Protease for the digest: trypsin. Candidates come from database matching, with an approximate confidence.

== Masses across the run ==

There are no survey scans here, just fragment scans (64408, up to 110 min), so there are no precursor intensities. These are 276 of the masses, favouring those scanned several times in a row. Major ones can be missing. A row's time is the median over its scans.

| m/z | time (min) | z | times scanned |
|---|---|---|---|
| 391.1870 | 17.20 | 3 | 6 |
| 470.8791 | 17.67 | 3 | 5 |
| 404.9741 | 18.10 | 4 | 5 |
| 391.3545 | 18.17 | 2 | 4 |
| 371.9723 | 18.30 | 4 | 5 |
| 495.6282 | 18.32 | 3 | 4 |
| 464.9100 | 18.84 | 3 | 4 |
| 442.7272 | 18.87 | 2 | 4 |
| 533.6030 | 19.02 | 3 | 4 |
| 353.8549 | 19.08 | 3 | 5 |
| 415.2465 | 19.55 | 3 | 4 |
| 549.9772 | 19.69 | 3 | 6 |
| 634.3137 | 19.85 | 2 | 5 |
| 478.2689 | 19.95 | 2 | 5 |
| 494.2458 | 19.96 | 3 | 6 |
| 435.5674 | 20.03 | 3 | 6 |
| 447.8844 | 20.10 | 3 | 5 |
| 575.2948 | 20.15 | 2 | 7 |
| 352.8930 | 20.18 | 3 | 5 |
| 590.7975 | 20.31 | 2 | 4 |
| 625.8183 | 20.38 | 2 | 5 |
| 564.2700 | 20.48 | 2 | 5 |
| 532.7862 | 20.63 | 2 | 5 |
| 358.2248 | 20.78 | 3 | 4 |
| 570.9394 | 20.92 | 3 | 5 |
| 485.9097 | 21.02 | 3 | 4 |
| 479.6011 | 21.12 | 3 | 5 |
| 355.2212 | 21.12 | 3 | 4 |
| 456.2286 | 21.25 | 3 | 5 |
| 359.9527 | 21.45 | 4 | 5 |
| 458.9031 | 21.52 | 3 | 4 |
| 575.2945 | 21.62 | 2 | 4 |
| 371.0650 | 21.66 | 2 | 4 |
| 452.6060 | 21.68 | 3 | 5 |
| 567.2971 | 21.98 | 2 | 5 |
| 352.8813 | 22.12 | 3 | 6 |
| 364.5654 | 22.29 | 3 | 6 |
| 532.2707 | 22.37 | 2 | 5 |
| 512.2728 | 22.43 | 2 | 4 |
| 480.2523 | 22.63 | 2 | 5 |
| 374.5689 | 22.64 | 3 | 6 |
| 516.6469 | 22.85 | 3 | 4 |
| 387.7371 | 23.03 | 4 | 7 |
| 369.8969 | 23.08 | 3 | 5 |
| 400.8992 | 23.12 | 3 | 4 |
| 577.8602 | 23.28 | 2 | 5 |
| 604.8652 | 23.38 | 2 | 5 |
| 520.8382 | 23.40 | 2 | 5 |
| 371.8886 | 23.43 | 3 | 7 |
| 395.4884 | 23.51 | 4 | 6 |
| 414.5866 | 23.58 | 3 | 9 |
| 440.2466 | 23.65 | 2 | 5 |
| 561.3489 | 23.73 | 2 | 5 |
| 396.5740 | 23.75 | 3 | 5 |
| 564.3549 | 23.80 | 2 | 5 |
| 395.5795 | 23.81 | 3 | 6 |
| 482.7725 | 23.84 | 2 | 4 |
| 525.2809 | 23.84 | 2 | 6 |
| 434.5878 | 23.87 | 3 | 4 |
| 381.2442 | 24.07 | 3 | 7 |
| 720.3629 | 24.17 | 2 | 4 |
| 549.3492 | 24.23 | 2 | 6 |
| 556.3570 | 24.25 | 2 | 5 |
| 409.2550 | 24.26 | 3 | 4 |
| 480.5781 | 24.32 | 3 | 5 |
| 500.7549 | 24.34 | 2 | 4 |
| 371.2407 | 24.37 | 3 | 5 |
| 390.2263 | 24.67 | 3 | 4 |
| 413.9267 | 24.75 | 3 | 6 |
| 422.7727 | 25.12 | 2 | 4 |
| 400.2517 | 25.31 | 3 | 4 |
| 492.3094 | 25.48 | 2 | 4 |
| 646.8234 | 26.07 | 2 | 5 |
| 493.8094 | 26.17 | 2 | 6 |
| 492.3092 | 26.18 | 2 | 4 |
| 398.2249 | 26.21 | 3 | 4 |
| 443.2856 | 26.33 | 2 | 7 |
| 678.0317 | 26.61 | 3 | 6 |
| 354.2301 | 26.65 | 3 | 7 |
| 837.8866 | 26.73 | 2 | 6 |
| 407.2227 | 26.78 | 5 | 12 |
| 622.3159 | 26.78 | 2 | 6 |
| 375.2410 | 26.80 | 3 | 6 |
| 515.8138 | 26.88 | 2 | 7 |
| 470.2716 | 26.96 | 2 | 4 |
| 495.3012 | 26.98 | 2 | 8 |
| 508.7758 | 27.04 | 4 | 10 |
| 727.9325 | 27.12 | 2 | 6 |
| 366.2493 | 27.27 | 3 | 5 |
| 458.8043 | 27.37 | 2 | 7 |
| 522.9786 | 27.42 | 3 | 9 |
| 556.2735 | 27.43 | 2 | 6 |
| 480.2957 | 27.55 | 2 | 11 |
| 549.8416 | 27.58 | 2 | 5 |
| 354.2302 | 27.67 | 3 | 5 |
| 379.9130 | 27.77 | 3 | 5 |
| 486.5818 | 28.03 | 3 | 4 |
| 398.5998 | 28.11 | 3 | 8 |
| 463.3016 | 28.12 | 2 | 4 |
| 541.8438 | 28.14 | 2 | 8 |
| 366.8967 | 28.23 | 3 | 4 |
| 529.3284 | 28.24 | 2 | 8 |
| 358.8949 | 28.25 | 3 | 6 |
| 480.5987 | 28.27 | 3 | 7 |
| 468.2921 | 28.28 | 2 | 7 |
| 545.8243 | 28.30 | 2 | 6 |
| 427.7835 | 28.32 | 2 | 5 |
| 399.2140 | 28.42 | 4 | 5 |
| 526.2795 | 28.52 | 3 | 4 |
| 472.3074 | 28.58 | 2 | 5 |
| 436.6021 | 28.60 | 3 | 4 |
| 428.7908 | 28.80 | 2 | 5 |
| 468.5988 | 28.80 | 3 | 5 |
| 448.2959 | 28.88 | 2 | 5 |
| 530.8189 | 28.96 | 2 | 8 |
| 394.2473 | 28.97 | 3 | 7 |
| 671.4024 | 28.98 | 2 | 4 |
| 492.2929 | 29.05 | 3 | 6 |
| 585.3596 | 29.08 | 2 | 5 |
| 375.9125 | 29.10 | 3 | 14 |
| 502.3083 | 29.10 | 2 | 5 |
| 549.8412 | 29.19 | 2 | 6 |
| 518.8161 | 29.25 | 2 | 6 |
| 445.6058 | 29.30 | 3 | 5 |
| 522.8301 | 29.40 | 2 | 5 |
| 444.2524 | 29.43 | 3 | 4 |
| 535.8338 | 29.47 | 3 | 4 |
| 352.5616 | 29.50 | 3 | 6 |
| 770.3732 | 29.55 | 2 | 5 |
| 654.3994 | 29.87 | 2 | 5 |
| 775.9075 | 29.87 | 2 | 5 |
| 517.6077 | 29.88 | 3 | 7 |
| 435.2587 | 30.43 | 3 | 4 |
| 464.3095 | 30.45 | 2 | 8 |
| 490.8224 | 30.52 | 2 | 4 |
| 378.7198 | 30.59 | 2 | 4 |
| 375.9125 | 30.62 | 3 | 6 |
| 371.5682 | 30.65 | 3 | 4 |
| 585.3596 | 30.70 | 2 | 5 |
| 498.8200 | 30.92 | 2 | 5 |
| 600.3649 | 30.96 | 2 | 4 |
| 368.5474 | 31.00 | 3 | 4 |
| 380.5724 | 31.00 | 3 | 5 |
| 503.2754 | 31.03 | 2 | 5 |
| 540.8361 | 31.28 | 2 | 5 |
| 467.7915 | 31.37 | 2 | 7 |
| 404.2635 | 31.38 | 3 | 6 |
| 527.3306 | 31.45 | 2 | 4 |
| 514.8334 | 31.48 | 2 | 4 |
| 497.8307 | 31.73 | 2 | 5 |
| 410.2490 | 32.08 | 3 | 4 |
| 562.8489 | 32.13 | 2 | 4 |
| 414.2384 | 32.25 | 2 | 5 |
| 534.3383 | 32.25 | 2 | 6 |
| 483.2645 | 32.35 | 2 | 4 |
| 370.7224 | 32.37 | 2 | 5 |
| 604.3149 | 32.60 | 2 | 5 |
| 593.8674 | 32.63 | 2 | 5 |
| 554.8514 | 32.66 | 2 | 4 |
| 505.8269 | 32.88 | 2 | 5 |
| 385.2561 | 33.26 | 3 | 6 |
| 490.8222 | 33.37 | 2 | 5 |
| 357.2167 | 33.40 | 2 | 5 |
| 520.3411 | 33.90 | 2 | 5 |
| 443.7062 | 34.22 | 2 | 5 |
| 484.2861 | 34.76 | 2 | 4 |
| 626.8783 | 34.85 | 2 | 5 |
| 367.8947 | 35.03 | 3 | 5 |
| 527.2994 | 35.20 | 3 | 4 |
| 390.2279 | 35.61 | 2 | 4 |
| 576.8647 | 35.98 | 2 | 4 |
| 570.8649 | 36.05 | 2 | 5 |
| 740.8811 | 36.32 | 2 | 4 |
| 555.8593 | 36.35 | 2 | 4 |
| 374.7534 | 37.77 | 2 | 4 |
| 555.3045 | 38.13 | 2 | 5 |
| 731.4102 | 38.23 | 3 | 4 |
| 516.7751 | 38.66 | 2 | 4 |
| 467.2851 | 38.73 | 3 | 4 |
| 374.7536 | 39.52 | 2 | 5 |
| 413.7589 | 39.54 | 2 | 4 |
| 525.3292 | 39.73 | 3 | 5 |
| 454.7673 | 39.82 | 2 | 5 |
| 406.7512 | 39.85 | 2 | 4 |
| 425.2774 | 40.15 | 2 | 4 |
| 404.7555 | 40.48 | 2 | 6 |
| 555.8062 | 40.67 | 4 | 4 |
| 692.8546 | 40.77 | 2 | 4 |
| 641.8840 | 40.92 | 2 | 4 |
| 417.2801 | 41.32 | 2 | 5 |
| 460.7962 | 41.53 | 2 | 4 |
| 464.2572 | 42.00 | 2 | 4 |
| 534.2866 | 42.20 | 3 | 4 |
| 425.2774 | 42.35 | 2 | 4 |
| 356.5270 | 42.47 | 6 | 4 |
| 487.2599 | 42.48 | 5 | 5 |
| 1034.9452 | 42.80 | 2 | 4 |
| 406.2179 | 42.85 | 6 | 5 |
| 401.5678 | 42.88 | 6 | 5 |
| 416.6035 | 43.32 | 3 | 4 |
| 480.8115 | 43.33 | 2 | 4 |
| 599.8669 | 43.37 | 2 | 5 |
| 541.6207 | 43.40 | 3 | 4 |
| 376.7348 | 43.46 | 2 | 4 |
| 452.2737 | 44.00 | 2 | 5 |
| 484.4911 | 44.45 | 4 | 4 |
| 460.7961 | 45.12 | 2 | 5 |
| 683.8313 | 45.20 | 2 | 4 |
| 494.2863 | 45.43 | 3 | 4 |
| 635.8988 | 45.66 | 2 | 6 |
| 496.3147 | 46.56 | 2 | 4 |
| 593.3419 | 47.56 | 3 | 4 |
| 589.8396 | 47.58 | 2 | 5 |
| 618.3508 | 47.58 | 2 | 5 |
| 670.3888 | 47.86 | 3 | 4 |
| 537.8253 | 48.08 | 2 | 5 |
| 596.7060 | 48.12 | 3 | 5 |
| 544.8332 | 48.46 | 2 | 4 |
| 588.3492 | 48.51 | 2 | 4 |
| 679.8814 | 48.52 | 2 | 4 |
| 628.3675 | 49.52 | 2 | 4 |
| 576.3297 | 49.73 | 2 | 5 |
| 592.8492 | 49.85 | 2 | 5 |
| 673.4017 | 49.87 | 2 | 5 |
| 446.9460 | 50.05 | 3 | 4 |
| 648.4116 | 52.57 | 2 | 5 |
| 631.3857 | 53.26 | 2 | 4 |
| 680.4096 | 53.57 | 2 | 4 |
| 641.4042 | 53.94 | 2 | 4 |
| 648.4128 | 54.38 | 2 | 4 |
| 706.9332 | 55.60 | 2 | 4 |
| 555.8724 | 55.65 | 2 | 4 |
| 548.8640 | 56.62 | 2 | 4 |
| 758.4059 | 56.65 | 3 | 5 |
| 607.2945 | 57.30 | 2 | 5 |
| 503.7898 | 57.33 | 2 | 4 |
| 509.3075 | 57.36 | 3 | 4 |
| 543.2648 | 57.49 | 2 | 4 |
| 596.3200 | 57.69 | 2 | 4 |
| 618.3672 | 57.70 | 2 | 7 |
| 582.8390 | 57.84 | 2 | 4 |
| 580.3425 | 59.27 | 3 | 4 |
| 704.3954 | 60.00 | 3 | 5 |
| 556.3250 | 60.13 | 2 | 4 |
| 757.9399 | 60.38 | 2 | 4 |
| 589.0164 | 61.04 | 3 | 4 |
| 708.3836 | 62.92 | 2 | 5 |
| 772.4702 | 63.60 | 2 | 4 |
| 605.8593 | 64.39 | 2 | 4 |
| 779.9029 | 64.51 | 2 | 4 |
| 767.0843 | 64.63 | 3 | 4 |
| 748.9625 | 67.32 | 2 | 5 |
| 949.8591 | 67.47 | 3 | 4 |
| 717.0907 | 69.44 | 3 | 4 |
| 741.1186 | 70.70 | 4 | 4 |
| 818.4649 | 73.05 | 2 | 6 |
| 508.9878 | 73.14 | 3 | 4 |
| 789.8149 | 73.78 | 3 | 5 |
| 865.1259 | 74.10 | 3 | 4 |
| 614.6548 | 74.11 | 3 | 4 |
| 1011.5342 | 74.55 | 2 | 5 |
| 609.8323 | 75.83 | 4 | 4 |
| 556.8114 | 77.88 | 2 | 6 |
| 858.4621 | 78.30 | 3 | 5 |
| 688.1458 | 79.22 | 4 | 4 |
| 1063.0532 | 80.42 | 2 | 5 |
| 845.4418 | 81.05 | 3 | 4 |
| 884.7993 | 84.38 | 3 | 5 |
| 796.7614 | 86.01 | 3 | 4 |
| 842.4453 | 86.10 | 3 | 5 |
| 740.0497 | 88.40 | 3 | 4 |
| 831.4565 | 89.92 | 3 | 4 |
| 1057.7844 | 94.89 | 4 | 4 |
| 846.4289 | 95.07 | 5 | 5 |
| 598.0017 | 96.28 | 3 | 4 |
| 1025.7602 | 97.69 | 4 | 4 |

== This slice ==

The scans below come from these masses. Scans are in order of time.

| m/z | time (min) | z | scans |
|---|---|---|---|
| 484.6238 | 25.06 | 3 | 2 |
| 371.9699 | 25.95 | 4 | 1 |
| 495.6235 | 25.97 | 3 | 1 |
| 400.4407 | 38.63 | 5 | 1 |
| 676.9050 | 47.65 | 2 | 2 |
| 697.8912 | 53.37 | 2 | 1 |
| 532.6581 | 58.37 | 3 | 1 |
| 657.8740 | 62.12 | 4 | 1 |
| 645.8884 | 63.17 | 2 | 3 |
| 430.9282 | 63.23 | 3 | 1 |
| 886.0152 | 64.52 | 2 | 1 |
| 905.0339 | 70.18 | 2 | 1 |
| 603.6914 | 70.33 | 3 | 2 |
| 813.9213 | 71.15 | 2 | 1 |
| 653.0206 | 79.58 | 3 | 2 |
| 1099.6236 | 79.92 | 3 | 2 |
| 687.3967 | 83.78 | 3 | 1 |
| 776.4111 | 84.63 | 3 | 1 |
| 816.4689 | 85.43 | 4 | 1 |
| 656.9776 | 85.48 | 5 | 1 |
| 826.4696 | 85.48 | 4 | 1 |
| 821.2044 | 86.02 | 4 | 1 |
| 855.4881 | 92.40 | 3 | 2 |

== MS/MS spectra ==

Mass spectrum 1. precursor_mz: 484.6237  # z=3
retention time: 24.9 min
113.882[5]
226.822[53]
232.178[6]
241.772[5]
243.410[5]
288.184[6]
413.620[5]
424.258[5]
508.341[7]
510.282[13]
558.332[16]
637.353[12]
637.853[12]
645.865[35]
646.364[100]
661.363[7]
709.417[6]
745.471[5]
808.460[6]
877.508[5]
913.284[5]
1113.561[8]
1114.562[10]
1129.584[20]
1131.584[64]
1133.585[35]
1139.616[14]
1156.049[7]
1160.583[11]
Fragment annotation:
- b3++, 288.184
- y2, 508.341
- b3-NH3, 558.332
- y4, 709.417
- y6, 877.508
Likeliest peptide: (+304.21)-GGRPASNGK(+304.21)
Confidence: 65%
Other contenders: none found

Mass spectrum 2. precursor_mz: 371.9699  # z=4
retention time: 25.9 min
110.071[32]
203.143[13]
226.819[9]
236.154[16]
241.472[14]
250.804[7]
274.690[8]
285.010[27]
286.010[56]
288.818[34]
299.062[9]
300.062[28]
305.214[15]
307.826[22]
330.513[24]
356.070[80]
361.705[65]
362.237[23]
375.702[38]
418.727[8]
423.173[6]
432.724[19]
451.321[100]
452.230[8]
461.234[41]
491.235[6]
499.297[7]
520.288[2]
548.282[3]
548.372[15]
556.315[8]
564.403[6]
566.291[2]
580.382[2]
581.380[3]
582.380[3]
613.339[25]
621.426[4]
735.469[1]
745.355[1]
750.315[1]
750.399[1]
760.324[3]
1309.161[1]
Fragment annotation:
- Imm-H, 110.071
- b5+++, 250.804
- b6+++, 288.818
- tag ion, 305.214
- b7+++, 307.826
- b1, 362.237
- b5++, 375.702
- b6++, 432.724
- y1, 451.321
- b7-H2O++, 452.230
- b7++, 461.234
- b2, 499.297
- b3, 556.315
- y2, 564.403
- b4, 613.339
- y3, 621.426
- y4, 735.469
- b5, 750.399
Likeliest peptide: (+304.21)-GHGGHNGIK(+304.21)
Confidence: 50%
Other contenders: (+304.21)-GHGGHNGLK(+304.21), probability 50%

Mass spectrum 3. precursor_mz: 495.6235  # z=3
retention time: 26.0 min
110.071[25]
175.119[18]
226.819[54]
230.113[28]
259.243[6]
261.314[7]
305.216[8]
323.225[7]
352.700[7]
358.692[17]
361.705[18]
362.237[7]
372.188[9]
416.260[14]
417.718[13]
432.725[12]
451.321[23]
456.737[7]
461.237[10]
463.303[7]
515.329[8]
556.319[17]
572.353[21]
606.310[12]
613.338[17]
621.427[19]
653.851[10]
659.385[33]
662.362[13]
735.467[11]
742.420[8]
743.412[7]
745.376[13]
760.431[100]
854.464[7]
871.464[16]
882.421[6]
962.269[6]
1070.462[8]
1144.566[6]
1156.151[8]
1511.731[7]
Fragment annotation:
- Imm-H, 110.071
- tag ion, 305.216
- b1, 362.237
- b6++, 432.725
- y1, 451.321
- b7++, 461.237
- b3, 556.319
- b4, 613.338
- y3, 621.427
- y4, 735.467
Likeliest peptide: (+304.21)-GHGGHNGIK(+304.21)
Confidence: 50%
Other contenders: (+304.21)-GHGGHNGLK(+304.21), probability 50%

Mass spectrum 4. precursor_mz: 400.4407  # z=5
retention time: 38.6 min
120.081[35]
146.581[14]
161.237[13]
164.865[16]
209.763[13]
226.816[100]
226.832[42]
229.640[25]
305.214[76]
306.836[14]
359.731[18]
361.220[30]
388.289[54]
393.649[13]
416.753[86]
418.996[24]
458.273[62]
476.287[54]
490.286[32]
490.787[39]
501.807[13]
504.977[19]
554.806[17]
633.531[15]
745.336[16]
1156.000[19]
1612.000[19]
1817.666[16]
Fragment annotation:
- Imm-F, 120.081
- y4++, 229.640
- tag ion, 305.214
- b3++, 359.731
- y3, 361.220
- b4++, 416.753
- y4, 458.273
- b5++, 490.286
- b5++ isotope, 490.787
- b6++, 554.806
Likeliest peptide: K(+304.21)RENFEK(+304.21)PSVR
Confidence: 80%
Other contenders: (+304.21)-KRENFEK(+304.21)PSVR, probability 10%

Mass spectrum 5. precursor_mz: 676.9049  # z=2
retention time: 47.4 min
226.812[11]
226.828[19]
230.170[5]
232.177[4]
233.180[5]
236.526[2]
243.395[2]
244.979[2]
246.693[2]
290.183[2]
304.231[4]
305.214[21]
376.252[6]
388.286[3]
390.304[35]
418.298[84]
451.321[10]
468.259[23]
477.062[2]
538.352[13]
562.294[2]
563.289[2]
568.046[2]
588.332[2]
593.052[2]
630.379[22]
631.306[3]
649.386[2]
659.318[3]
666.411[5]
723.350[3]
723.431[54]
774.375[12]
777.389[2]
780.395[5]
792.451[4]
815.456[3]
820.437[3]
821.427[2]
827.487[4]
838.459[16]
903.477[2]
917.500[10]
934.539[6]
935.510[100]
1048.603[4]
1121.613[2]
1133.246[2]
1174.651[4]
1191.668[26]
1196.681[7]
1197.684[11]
Fragment annotation:
- tag ion, 305.214
- a1, 390.304
- b1, 418.298
- y1, 451.321
- y6++, 468.259
- y2, 538.352
- b3, 630.379
- y3-NH3, 649.386
- y3, 666.411
- y4, 723.431
- b5, 815.456
- y5-NH3, 821.427
- y5, 838.459
- y6-H2O, 917.500
- y6, 935.510
Likeliest peptide: (+304.21)-LPN(+0.98)GQSK(+304.21)
Confidence: 99%
Other contenders: none found

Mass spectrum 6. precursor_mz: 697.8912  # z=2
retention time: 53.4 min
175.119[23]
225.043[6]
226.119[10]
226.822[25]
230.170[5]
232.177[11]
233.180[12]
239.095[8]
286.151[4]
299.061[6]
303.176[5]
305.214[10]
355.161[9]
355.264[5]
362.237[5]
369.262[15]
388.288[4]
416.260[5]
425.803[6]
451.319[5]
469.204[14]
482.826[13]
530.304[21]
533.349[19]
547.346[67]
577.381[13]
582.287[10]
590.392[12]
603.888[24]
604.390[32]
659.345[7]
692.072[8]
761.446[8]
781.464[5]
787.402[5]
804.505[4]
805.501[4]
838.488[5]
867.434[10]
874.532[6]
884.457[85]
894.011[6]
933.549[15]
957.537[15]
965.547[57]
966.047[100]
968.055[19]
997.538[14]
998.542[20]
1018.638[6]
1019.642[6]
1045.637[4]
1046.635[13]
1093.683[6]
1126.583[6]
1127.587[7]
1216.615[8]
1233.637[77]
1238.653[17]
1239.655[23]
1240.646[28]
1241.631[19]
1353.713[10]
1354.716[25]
Fragment annotation:
- y1, 175.119
- tag ion, 305.214
- b1, 362.237
- b6, 761.446
- b7, 874.532
Likeliest peptide: (+304.21)-GVTAAGLQSMR
Confidence: 60%
Other contenders: none found
Looks chimeric with: (+304.21)-K(+304.21)LNEIPQENIQR [z=3] - y2 303.176, y3 416.260, y4 530.304, y5 659.345, y6 787.402, y7 884.457, y8 997.538, b4 1093.683, y9 1126.583, y11 1353.713

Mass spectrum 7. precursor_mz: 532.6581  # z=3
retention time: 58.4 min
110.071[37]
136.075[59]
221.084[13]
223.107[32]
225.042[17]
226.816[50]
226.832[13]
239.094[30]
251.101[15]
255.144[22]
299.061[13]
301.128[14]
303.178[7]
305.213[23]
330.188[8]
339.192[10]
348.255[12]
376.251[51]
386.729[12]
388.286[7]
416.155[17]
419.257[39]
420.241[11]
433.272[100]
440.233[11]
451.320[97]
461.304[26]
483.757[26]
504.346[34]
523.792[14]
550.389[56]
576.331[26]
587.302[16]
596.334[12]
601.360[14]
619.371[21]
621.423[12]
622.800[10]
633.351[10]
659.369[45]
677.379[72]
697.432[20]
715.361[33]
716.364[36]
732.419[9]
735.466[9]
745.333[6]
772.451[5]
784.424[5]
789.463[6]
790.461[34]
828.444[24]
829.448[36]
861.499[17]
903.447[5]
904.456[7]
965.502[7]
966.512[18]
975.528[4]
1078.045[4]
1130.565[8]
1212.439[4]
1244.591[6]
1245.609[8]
Fragment annotation:
- tag ion, 305.213
- y1, 451.320
- b2, 461.304
- y2, 550.389
- b3, 576.331
- y3, 621.423
- b4-H2O, 659.369
- b4, 677.379
- y4, 735.466
- b5-H2O, 772.451
- b5, 790.461
- b6, 861.499
Likeliest peptide: (+304.21)-GVN(+0.98)TLANAVK(+304.21)
Confidence: 99%
Other contenders: none found

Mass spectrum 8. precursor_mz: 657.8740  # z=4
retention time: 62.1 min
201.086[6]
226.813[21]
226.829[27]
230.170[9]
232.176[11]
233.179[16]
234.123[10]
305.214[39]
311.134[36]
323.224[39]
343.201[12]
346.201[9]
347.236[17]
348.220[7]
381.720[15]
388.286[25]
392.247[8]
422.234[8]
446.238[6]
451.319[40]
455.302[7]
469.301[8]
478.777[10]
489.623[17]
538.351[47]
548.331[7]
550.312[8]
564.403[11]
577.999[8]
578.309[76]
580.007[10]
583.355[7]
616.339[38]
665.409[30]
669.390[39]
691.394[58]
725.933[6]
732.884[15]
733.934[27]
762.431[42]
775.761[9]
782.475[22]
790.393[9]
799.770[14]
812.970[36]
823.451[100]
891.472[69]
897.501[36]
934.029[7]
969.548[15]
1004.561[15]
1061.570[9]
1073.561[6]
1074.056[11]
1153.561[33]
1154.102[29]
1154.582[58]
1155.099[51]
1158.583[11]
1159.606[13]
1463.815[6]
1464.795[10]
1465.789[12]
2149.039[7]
Fragment annotation:
- internal AE, 201.086
- tag ion, 305.214
- b1, 392.247
- y1, 451.319
- y7+++, 489.623
- y2, 538.351
- internal K(+304.21)D, 548.331
- a3, 550.312
- b11+++, 577.999
- b3, 578.309
- y10+++, 580.007
- b12+++, 616.339
- y6++, 665.409
- y3, 669.390
- b4, 691.394
- y7++, 733.934
- b5, 762.431
- y4, 782.475
- y9++, 812.970
- b6, 891.472
- y5, 897.501
- y11++, 934.029
- y12++, 969.548
- b7, 1004.561
- b8, 1061.570
Likeliest peptide: (+304.21)-SGEIAEIGTHK(+304.21)DLMSK(+304.21)
Confidence: 99%
Other contenders: none found

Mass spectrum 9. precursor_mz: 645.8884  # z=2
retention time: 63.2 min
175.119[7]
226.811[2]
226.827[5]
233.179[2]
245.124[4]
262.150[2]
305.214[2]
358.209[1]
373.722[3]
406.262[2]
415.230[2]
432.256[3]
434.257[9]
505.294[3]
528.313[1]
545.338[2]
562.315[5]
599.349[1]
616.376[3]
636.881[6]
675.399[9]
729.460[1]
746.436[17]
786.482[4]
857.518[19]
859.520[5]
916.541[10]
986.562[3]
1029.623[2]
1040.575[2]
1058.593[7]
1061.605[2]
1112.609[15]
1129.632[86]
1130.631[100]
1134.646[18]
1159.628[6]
Fragment annotation:
- y1, 175.119
- y2-NH3, 245.124
- y2, 262.150
- tag ion, 305.214
- y3-NH3, 358.209
- a1, 406.262
- y4-NH3, 415.230
- y4, 432.256
- b1, 434.257
- b2, 505.294
- y5-NH3, 528.313
- y5, 545.338
- b3, 562.315
- y6-NH3, 599.349
- y6, 616.376
- precursor-H2O++, 636.881
- b4, 675.399
- y7, 729.460
- b5, 746.436
- y8, 786.482
- y9, 857.518
- b6, 859.520
- b7, 916.541
- b8, 1029.623
Likeliest peptide: (+304.21)-EAGLALGLSR
Confidence: 99%
Other contenders: none found

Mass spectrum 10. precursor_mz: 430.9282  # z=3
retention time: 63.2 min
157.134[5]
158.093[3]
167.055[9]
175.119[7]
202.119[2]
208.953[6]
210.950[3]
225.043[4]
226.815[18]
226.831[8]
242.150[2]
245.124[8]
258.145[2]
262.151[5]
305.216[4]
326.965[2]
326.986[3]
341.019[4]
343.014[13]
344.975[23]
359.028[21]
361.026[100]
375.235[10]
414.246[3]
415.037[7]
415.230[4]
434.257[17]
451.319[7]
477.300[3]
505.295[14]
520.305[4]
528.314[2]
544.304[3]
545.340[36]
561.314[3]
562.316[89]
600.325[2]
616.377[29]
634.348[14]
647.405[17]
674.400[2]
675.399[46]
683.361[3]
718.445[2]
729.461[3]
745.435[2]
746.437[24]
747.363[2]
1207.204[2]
Same neutral mass as scan 9, at another charge and at about the same time. Shared peaks include that scan's b3, b4, b5, y1, y2, y5, y6 and y7.
Fragment annotation:
- y1-NH3, 158.093
- y1, 175.119
- internal AGL, 242.150
- y2-NH3, 245.124
- internal GLS, 258.145
- y2, 262.151
- tag ion, 305.216
- y3, 375.235
- y4-H2O, 414.246
- y4-NH3, 415.230
- b1, 434.257
- a2, 477.300
- b2, 505.295
- y5-NH3, 528.314
- b3-H2O, 544.304
- y5, 545.340
- b3, 562.316
- y6, 616.377
- a4, 647.405
- b4, 675.399
- a5, 718.445
- y7, 729.461
- b5, 746.437
Likeliest peptide: (+304.21)-EAGLALGLSR
Confidence: 99%
Other contenders: none found

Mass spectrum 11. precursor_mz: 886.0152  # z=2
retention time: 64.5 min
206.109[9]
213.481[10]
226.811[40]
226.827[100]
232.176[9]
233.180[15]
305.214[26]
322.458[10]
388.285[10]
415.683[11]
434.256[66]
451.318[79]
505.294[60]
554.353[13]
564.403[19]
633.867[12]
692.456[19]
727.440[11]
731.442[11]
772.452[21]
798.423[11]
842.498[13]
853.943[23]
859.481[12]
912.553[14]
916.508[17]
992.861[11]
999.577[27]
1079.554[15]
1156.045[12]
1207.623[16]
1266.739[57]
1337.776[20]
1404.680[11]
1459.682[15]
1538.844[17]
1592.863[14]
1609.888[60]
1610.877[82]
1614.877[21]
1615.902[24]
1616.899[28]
Fragment annotation:
- tag ion, 305.214
- b1, 434.256
- y1, 451.318
- b2, 505.294
- y2, 564.403
- y9++, 633.867
- y3, 692.456
- b5, 772.452
- b6, 859.481
- y5, 912.553
- b7, 916.508
- y6, 999.577
- b8, 1079.554
- b9, 1207.623
- y9, 1266.739
- y10, 1337.776
Likeliest peptide: (+304.21)-EAPGLSGYQLK(+304.21)
Confidence: 99%
Other contenders: none found

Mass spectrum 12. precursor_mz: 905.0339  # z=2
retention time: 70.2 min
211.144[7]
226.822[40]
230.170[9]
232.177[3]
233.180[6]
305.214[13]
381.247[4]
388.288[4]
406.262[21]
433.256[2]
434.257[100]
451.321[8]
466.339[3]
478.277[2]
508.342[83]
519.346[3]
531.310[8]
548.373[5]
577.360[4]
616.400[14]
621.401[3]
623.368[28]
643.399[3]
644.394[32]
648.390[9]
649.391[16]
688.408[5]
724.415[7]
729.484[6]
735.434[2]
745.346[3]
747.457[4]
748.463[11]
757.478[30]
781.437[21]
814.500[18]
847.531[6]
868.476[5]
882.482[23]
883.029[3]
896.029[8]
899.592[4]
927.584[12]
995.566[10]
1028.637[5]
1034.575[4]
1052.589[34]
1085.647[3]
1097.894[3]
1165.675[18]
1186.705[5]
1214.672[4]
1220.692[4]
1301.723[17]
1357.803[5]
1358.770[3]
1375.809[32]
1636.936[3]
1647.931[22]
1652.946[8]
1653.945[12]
Fragment annotation:
- internal PI, 211.144
- tag ion, 305.214
- internal PIIG, 381.247
- a1, 406.262
- b1, 434.257
- y1, 451.321
- y2, 508.342
- b2, 531.310
- a3, 616.400
- y3, 623.368
- b3, 644.394
- y11++, 688.408
- y4, 724.415
- a4, 729.484
- b4, 757.478
- y5, 781.437
- b5, 814.500
- y6, 882.482
- precursor-H2O++, 896.029
- a6, 899.592
- b6, 927.584
- y7, 995.566
- b7, 1028.637
- y8-H2O, 1034.575
- y8, 1052.589
- b8, 1085.647
- y9, 1165.675
- b9, 1186.705
- b10, 1301.723
- y11-H2O, 1357.803
- y11, 1375.809
Likeliest peptide: (+304.21)-EPIIGLTGTN(+0.98)GK(+304.21)
Confidence: 99%
Other contenders: none found

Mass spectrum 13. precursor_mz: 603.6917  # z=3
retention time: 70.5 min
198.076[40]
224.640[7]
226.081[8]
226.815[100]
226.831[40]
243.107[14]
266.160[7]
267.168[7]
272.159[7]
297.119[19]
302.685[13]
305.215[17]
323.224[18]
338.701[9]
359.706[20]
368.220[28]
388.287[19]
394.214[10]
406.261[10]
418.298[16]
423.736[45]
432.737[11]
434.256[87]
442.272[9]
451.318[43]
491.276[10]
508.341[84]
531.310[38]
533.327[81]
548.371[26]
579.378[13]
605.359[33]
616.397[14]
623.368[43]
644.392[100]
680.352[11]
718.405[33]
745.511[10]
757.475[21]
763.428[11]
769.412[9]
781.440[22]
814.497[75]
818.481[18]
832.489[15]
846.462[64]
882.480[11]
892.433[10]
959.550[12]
Same neutral mass as scan 12, at another charge and at about the same time. Recurring here: that scan's b3, b4, b5, y1, y2, y3, y5 and y6.
Fragment annotation:
- internal GLT, 272.159
- tag ion, 305.215
- a1, 406.261
- y6-H2O++, 432.737
- b1, 434.256
- y1, 451.318
- y2, 508.341
- b2, 531.310
- y3-H2O, 605.359
- a3, 616.397
- y3, 623.368
- b3, 644.392
- b4, 757.475
- y5-H2O, 763.428
- y5, 781.440
- b5, 814.497
- y6, 882.480
Likeliest peptide: (+304.21)-EPIIGLTGTN(+0.98)GK(+304.21)
Confidence: 99%
Other contenders: none found

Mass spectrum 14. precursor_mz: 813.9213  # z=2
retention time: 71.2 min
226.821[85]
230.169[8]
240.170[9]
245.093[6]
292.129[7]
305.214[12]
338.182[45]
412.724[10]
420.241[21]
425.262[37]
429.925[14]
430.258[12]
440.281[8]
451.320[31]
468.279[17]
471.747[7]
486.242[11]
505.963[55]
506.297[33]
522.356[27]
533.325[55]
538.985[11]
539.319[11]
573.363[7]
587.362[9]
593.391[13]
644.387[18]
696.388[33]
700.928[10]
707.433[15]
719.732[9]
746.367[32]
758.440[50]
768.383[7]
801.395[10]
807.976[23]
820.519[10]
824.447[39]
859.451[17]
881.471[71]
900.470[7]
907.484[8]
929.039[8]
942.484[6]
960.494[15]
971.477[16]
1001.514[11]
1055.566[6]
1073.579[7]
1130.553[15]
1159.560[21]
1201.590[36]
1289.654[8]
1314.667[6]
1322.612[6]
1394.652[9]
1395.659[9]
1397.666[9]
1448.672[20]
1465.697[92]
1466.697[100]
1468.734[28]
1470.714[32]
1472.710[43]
Fragment annotation:
- tag ion, 305.214
- y2, 338.182
- a1, 440.281
- b1, 468.279
- b3, 746.367
- y6, 768.383
- b4, 859.451
- y7, 881.471
- b5-H2O, 942.484
- b5, 960.494
- b6-H2O, 1055.566
- b6, 1073.579
- y9, 1159.560
- b8, 1289.654
Likeliest peptide: (+304.21)-YYDLTLSEYR
Confidence: 99%
Other contenders: none found
Looks chimeric with: (+304.21)-DIYQM(+15.99)PGIAETVNFDHIR [z=3] - y3 425.262, b2 533.325, b3 696.388, y6 801.395, b4 824.447, y7 900.470, b5 971.477, y8 1001.514, y9 1130.553, y10 1201.590

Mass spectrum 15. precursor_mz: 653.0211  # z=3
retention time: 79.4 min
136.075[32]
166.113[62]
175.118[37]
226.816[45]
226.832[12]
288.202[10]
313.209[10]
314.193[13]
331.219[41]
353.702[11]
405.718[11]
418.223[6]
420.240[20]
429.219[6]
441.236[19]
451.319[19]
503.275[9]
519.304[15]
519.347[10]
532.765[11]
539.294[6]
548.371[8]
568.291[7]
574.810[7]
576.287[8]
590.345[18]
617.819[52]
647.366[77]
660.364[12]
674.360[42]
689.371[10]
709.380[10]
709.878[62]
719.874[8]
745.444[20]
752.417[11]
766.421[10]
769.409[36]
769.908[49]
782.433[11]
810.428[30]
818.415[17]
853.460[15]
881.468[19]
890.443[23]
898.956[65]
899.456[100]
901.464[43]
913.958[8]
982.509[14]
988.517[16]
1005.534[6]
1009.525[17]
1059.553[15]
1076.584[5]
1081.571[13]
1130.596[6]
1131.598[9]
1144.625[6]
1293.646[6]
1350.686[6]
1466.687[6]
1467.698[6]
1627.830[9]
Fragment annotation:
- Imm-Y, 136.075
- y2++, 166.113
- y1, 175.118
- y2-H2O, 313.209
- y2-NH3, 314.193
- y2, 331.219
- y5++, 353.702
- y6++, 418.223
- b1, 420.240
- y3-NH3, 429.219
- y8++, 503.275
- b2, 519.304
- y4-NH3, 576.287
- b3, 590.345
- b4, 647.366
- y5-NH3, 689.371
- y13++, 719.874
- y14++, 769.409
- y14++ isotope, 769.908
- a5, 782.433
- b5, 810.428
- y6-NH3, 818.415
- b6, 881.468
- y8-NH3, 988.517
- b8, 1009.525
- y9-NH3, 1059.553
- y9, 1076.584
- y10-NH3, 1130.596
- y11-NH3, 1293.646
- y12-NH3, 1350.686
Likeliest peptide: (+304.21)-DVAGYAAGLELFDRR
Confidence: 99%
Other contenders: none found
Looks chimeric with: (+304.21)-DRESGGTGLGLAIVETAIQQHR [z=4] - y4 568.291, y6 752.417, y7 853.460, y8 982.509, y9 1081.571

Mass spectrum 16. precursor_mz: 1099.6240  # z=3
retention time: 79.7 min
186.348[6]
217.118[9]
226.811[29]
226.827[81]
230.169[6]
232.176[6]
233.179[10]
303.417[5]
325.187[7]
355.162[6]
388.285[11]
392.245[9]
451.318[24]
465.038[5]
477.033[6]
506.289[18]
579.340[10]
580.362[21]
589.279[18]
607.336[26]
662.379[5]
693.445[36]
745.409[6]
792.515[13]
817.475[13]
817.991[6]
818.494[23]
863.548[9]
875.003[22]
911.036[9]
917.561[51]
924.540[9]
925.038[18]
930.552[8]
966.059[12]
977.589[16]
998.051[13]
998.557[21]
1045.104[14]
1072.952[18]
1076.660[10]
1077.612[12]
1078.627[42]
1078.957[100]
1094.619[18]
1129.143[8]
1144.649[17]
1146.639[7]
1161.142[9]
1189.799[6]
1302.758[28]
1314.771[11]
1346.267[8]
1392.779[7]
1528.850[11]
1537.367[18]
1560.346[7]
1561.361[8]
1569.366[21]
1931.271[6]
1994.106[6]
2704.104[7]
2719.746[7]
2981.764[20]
Fragment annotation:
- b1, 392.245
- y1, 451.318
- b2, 506.289
- a3, 579.340
- y2, 580.362
- b3, 607.336
- y3, 693.445
- y4, 792.515
- b5, 817.475
- y5, 863.548
- b11++, 875.003
- b12++, 924.540
- b12++ isotope, 925.038
- b6, 930.552
- y6, 977.589
- b13++, 998.051
- b13++ isotope, 998.557
- y7, 1076.660
- b8, 1144.649
- y9, 1302.758
Likeliest peptide: (+304.21)-SNTPILVDGK(+304.21)DVM(+15.99)PEVNAVLEK(+304.21)
Confidence: 50%
Other contenders: (+304.21)-SNTPIIVDGK(+304.21)DVM(+15.99)PEVNAVLEK(+304.21), probability 50%

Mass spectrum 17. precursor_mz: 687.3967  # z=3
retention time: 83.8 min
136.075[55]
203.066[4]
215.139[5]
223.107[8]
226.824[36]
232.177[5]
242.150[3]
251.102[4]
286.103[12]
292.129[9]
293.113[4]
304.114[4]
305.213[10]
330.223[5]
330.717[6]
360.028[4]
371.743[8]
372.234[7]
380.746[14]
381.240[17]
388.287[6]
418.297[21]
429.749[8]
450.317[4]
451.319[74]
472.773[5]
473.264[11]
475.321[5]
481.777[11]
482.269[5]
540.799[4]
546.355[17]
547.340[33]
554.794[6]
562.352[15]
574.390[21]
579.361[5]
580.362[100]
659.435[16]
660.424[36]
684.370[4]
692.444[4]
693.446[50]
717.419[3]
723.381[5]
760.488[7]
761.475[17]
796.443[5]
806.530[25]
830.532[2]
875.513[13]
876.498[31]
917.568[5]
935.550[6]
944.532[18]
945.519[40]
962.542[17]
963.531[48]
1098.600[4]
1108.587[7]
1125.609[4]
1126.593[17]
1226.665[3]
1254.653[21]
Fragment annotation:
- Imm-Y, 136.075
- internal DS, 203.066
- internal LT, 215.139
- internal SY-CO, 223.107
- internal QL, 242.150
- internal SY, 251.102
- internal TDS-H2O, 286.103
- internal YQ, 292.129
- internal TDS, 304.114
- tag ion, 305.213
- b1, 418.297
- y1, 451.319
- b2, 547.340
- y2-H2O, 562.352
- y2, 580.362
- b3, 660.424
- y3, 693.446
- b4, 761.475
- y4, 806.530
- b5, 876.498
- y5-NH3, 917.568
- b6-H2O, 945.519
- b6, 963.531
- a7, 1098.600
- b7-H2O, 1108.587
- b7, 1126.593
- a8, 1226.665
- b8, 1254.653
Likeliest peptide: (+304.21)-LQ(+0.98)LTDSYQLLEK(+304.21)
Confidence: 95%
Other contenders: none found

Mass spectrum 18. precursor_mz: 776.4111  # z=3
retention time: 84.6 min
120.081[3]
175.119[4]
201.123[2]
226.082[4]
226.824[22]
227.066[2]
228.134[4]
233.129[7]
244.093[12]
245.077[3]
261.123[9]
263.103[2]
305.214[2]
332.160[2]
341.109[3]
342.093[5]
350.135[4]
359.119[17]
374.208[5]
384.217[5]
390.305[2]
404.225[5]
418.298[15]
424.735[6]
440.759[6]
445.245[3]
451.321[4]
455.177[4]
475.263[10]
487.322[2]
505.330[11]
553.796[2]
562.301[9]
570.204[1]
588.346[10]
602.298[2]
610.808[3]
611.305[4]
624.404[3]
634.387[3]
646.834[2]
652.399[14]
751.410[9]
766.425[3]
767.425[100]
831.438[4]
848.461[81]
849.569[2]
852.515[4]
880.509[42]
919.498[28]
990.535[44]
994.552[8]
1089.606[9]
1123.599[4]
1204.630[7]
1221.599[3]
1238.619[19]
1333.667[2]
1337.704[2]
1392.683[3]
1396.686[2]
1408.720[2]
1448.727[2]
Fragment annotation:
- Imm-F, 120.081
- y1, 175.119
- internal NE-H2O, 226.082
- internal ED-H2O, 227.066
- internal IN, 228.134
- internal PY-CO, 233.129
- internal NE, 244.093
- internal ED, 245.077
- internal PY, 261.123
- internal FD, 263.103
- tag ion, 305.214
- internal APY, 332.160
- internal NED-H2O, 341.109
- internal SFD, 350.135
- internal NED, 359.119
- internal PYI, 374.208
- a1, 390.305
- y4, 404.225
- b1, 418.298
- y8++, 424.735
- internal APYI, 445.245
- y5, 475.263
- b2-H2O, 487.322
- b2, 505.330
- y6, 588.346
- a3, 624.404
- b3-H2O, 634.387
- b3, 652.399
- y7, 751.410
- b4, 767.425
- y8-NH3, 831.438
- y8, 848.461
- a5, 852.515
- b5, 880.509
- y9, 919.498
- y10, 990.535
- b6, 994.552
- y11, 1089.606
- b7, 1123.599
- y12, 1204.630
- b8-NH3, 1221.599
- b8, 1238.619
- y13, 1333.667
- b10, 1408.720
Likeliest peptide: (+304.21)-LSFDINEDVAAPYIATGAR
Confidence: 99%
Other contenders: none found

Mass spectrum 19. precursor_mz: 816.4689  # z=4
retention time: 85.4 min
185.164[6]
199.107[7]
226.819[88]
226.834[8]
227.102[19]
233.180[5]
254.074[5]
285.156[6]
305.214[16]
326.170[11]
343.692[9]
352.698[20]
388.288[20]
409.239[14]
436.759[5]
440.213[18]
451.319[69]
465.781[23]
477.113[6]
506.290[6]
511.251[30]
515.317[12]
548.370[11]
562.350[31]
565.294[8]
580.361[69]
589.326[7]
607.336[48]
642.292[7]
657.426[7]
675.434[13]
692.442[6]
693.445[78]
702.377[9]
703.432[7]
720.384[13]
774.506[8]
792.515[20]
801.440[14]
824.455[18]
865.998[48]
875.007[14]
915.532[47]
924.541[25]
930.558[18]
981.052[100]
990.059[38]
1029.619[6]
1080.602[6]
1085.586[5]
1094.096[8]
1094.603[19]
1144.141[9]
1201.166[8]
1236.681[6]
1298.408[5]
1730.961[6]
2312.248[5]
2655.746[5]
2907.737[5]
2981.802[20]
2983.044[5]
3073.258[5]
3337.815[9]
Fragment annotation: nothing assigned
Likeliest peptide: unknown

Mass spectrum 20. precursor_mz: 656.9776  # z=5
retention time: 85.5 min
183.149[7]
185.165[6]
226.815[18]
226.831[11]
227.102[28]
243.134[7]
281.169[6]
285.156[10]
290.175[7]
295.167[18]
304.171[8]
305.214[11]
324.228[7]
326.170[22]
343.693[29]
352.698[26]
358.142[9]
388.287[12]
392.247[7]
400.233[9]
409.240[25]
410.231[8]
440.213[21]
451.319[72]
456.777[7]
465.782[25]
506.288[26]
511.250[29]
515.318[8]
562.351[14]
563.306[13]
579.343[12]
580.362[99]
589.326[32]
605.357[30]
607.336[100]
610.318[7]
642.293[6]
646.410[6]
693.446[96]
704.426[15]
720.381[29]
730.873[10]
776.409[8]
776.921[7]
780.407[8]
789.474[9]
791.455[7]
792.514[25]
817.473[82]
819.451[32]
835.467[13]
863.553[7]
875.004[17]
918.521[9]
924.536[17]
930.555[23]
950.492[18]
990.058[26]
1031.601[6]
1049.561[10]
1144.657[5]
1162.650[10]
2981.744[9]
Fragment annotation:
- internal PE, 227.102
- internal LE, 243.134
- internal VNA, 285.156
- tag ion, 305.214
- internal PIL, 324.228
- internal PEV, 326.170
- internal MPE, 358.142
- b1, 392.247
- internal PEVN, 440.213
- y1, 451.319
- b2, 506.288
- internal PEVNA, 511.250
- y2-H2O, 562.351
- a3, 579.343
- y2, 580.362
- b3-H2O, 589.326
- internal DGK(+304.21), 605.357
- b3, 607.336
- internal PEVNAV, 610.318
- y3, 693.446
- internal VDGK(+304.21), 704.426
- internal DGK(+304.21)D, 720.381
- a5, 789.474
- y4, 792.514
- b5, 817.473
- y5, 863.553
- b11++, 875.004
- b12++, 924.536
- b6, 930.555
- b13++, 990.058
- y13-H2O++, 1031.601
- b8, 1144.657
Likeliest peptide: (+304.21)-SNTPILVDGK(+304.21)DVMPEVNAVLEK(+304.21)
Confidence: 50%
Other contenders: (+304.21)-SNTPIIVDGK(+304.21)DVMPEVNAVLEK(+304.21), probability 50%

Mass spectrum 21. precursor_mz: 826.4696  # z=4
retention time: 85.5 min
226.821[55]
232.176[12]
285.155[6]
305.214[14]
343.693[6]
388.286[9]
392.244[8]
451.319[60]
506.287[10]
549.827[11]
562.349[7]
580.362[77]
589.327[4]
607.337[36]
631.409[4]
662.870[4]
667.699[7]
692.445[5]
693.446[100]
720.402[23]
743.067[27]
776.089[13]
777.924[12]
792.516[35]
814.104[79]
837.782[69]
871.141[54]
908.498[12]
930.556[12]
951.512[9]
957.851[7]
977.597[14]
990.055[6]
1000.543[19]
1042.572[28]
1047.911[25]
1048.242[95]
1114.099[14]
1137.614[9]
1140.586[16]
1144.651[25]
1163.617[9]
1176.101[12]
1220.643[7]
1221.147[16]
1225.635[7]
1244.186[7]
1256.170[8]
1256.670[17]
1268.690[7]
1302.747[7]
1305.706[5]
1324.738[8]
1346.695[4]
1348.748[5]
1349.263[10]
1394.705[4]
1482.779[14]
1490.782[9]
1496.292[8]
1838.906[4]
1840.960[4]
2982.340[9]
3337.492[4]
Fragment annotation:
- internal VNA, 285.155
- tag ion, 305.214
- b1, 392.244
- y1, 451.319
- b2, 506.287
- y2-H2O, 562.349
- y2, 580.362
- b3-H2O, 589.327
- b3, 607.337
- y9++, 662.870
- y3, 693.446
- y14+++, 720.402
- y11++, 777.924
- y4, 792.516
- b6, 930.556
- y6, 977.597
- b13++, 990.055
- b15++, 1114.099
- y15++, 1137.614
- b8, 1144.651
- b16++, 1163.617
- b17++, 1220.643
- b17++ isotope, 1221.147
- b18++, 1256.170
- b18++ isotope, 1256.670
- b19++, 1305.706
- y9, 1324.738
- y19++, 1348.748
Likeliest peptide: (+304.21)-SNTPILVDGK(+304.21)DVMPEVNAVLEK(+304.21) + a sodium ion in place of a proton (+21.982 Da) (site open)
Confidence: 65%
Other contenders: (+304.21)-SNTPIIVDGK(+304.21)DVMPEVNAVLEK(+304.21) with a sodium ion in place of a proton (+21.982 Da); the site is not settled, probability 25%

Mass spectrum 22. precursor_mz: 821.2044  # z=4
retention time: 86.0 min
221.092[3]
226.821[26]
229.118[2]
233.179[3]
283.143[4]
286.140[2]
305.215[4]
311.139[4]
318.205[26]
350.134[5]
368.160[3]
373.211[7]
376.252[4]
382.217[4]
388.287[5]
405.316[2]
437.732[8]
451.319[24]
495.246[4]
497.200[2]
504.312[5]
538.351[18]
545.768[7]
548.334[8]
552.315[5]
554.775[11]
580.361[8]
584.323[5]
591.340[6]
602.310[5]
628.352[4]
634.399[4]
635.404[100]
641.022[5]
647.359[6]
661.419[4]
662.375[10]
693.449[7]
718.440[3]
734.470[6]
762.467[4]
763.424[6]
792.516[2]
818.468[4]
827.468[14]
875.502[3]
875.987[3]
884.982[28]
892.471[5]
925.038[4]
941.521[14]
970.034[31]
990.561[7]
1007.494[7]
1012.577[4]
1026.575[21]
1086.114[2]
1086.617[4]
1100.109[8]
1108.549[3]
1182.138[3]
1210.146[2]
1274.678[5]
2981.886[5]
Fragment annotation:
- internal YG, 221.092
- internal DL, 229.118
- internal FY-CO, 283.143
- internal DLG, 286.140
- tag ion, 305.215
- internal FY, 311.139
- y3++, 318.205
- internal YGE, 350.134
- internal FYG, 368.160
- b1, 376.252
- y1, 451.319
- internal FYGE, 497.200
- b3, 504.312
- y2, 538.351
- internal K(+304.21)D, 548.334
- b4, 591.340
- y3, 635.404
- internal LK(+304.21)D, 661.419
- b5, 662.375
- internal K(+304.21)DLG, 718.440
- y4, 734.470
- internal DTLK(+304.21), 762.467
- b6, 763.424
- b11-H2O++, 818.468
- b11++, 827.468
- b12++, 884.982
- b7, 892.471
- b13++, 941.521
- b14++, 970.034
- b8, 1007.494
- b15++, 1026.575
- b16++, 1100.109
- b9, 1108.549
- b18++, 1210.146
- b19++, 1274.678
Likeliest peptide: (+304.21)-AGASATEDTLK(+304.21)DLGLFYGEVPSK(+304.21)
Confidence: 99%
Other contenders: none found

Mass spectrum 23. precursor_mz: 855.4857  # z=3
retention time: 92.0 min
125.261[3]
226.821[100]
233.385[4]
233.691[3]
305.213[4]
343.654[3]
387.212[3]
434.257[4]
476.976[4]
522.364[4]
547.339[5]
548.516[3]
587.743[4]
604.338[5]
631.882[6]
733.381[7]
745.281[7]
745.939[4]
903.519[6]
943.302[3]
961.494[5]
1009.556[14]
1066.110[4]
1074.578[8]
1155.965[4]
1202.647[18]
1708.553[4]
Fragment annotation:
- tag ion, 305.213
- b1, 434.257
- b2, 547.339
- y6, 604.338
- b6++, 631.882
- y7, 733.381
- b8++, 745.939
- y14++, 903.519
- y9, 961.494
- y16++, 1009.556
- y10, 1074.578
Likeliest peptide: (+304.21)-Q(+0.98)LPDK(+304.21)AIDLIDEAASSIR
Confidence: 90%
Other contenders: none found

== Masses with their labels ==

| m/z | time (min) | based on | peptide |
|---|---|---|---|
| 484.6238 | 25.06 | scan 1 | (+304.21)-GGRPASNGK(+304.21) (uncertain) |
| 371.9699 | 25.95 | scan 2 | (+304.21)-GHGGHNGIK(+304.21) (I or L uncertain) |
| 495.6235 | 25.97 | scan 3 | (+304.21)-GHGGHNGIK(+304.21) (I or L uncertain) |
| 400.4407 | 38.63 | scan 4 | K(+304.21)RENFEK(+304.21)PSVR (site uncertain) |
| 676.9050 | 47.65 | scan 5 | (+304.21)-LPN(+0.98)GQSK(+304.21) |
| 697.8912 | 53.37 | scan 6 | (+304.21)-GVTAAGLQSMR (uncertain) |
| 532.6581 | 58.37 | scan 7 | (+304.21)-GVN(+0.98)TLANAVK(+304.21) |
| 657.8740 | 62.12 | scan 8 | (+304.21)-SGEIAEIGTHK(+304.21)DLMSK(+304.21) |
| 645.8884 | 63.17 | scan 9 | (+304.21)-EAGLALGLSR |
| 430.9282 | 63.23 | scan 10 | (+304.21)-EAGLALGLSR |
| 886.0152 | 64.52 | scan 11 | (+304.21)-EAPGLSGYQLK(+304.21) |
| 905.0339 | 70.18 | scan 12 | (+304.21)-EPIIGLTGTN(+0.98)GK(+304.21) |
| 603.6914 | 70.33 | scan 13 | (+304.21)-EPIIGLTGTN(+0.98)GK(+304.21) |
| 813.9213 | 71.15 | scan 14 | (+304.21)-YYDLTLSEYR |
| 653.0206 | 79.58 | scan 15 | (+304.21)-DVAGYAAGLELFDRR |
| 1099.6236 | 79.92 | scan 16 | (+304.21)-SNTPILVDGK(+304.21)DVM(+15.99)PEVNAVLEK(+304.21) (I or L uncertain) |
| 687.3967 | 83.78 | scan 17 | (+304.21)-LQ(+0.98)LTDSYQLLEK(+304.21) |
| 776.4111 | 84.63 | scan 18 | (+304.21)-LSFDINEDVAAPYIATGAR |
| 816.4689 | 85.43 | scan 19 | unassigned |
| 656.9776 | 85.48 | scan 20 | (+304.21)-SNTPILVDGK(+304.21)DVMPEVNAVLEK(+304.21) (I or L uncertain) |
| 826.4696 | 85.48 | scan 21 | (+304.21)-SNTPILVDGK(+304.21)DVMPEVNAVLEK(+304.21) plus a sodium ion in place of a proton (+21.982 Da), site not determined (I or L uncertain) |
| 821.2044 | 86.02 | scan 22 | (+304.21)-AGASATEDTLK(+304.21)DLGLFYGEVPSK(+304.21) |
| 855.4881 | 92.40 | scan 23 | (+304.21)-Q(+0.98)LPDK(+304.21)AIDLIDEAASSIR |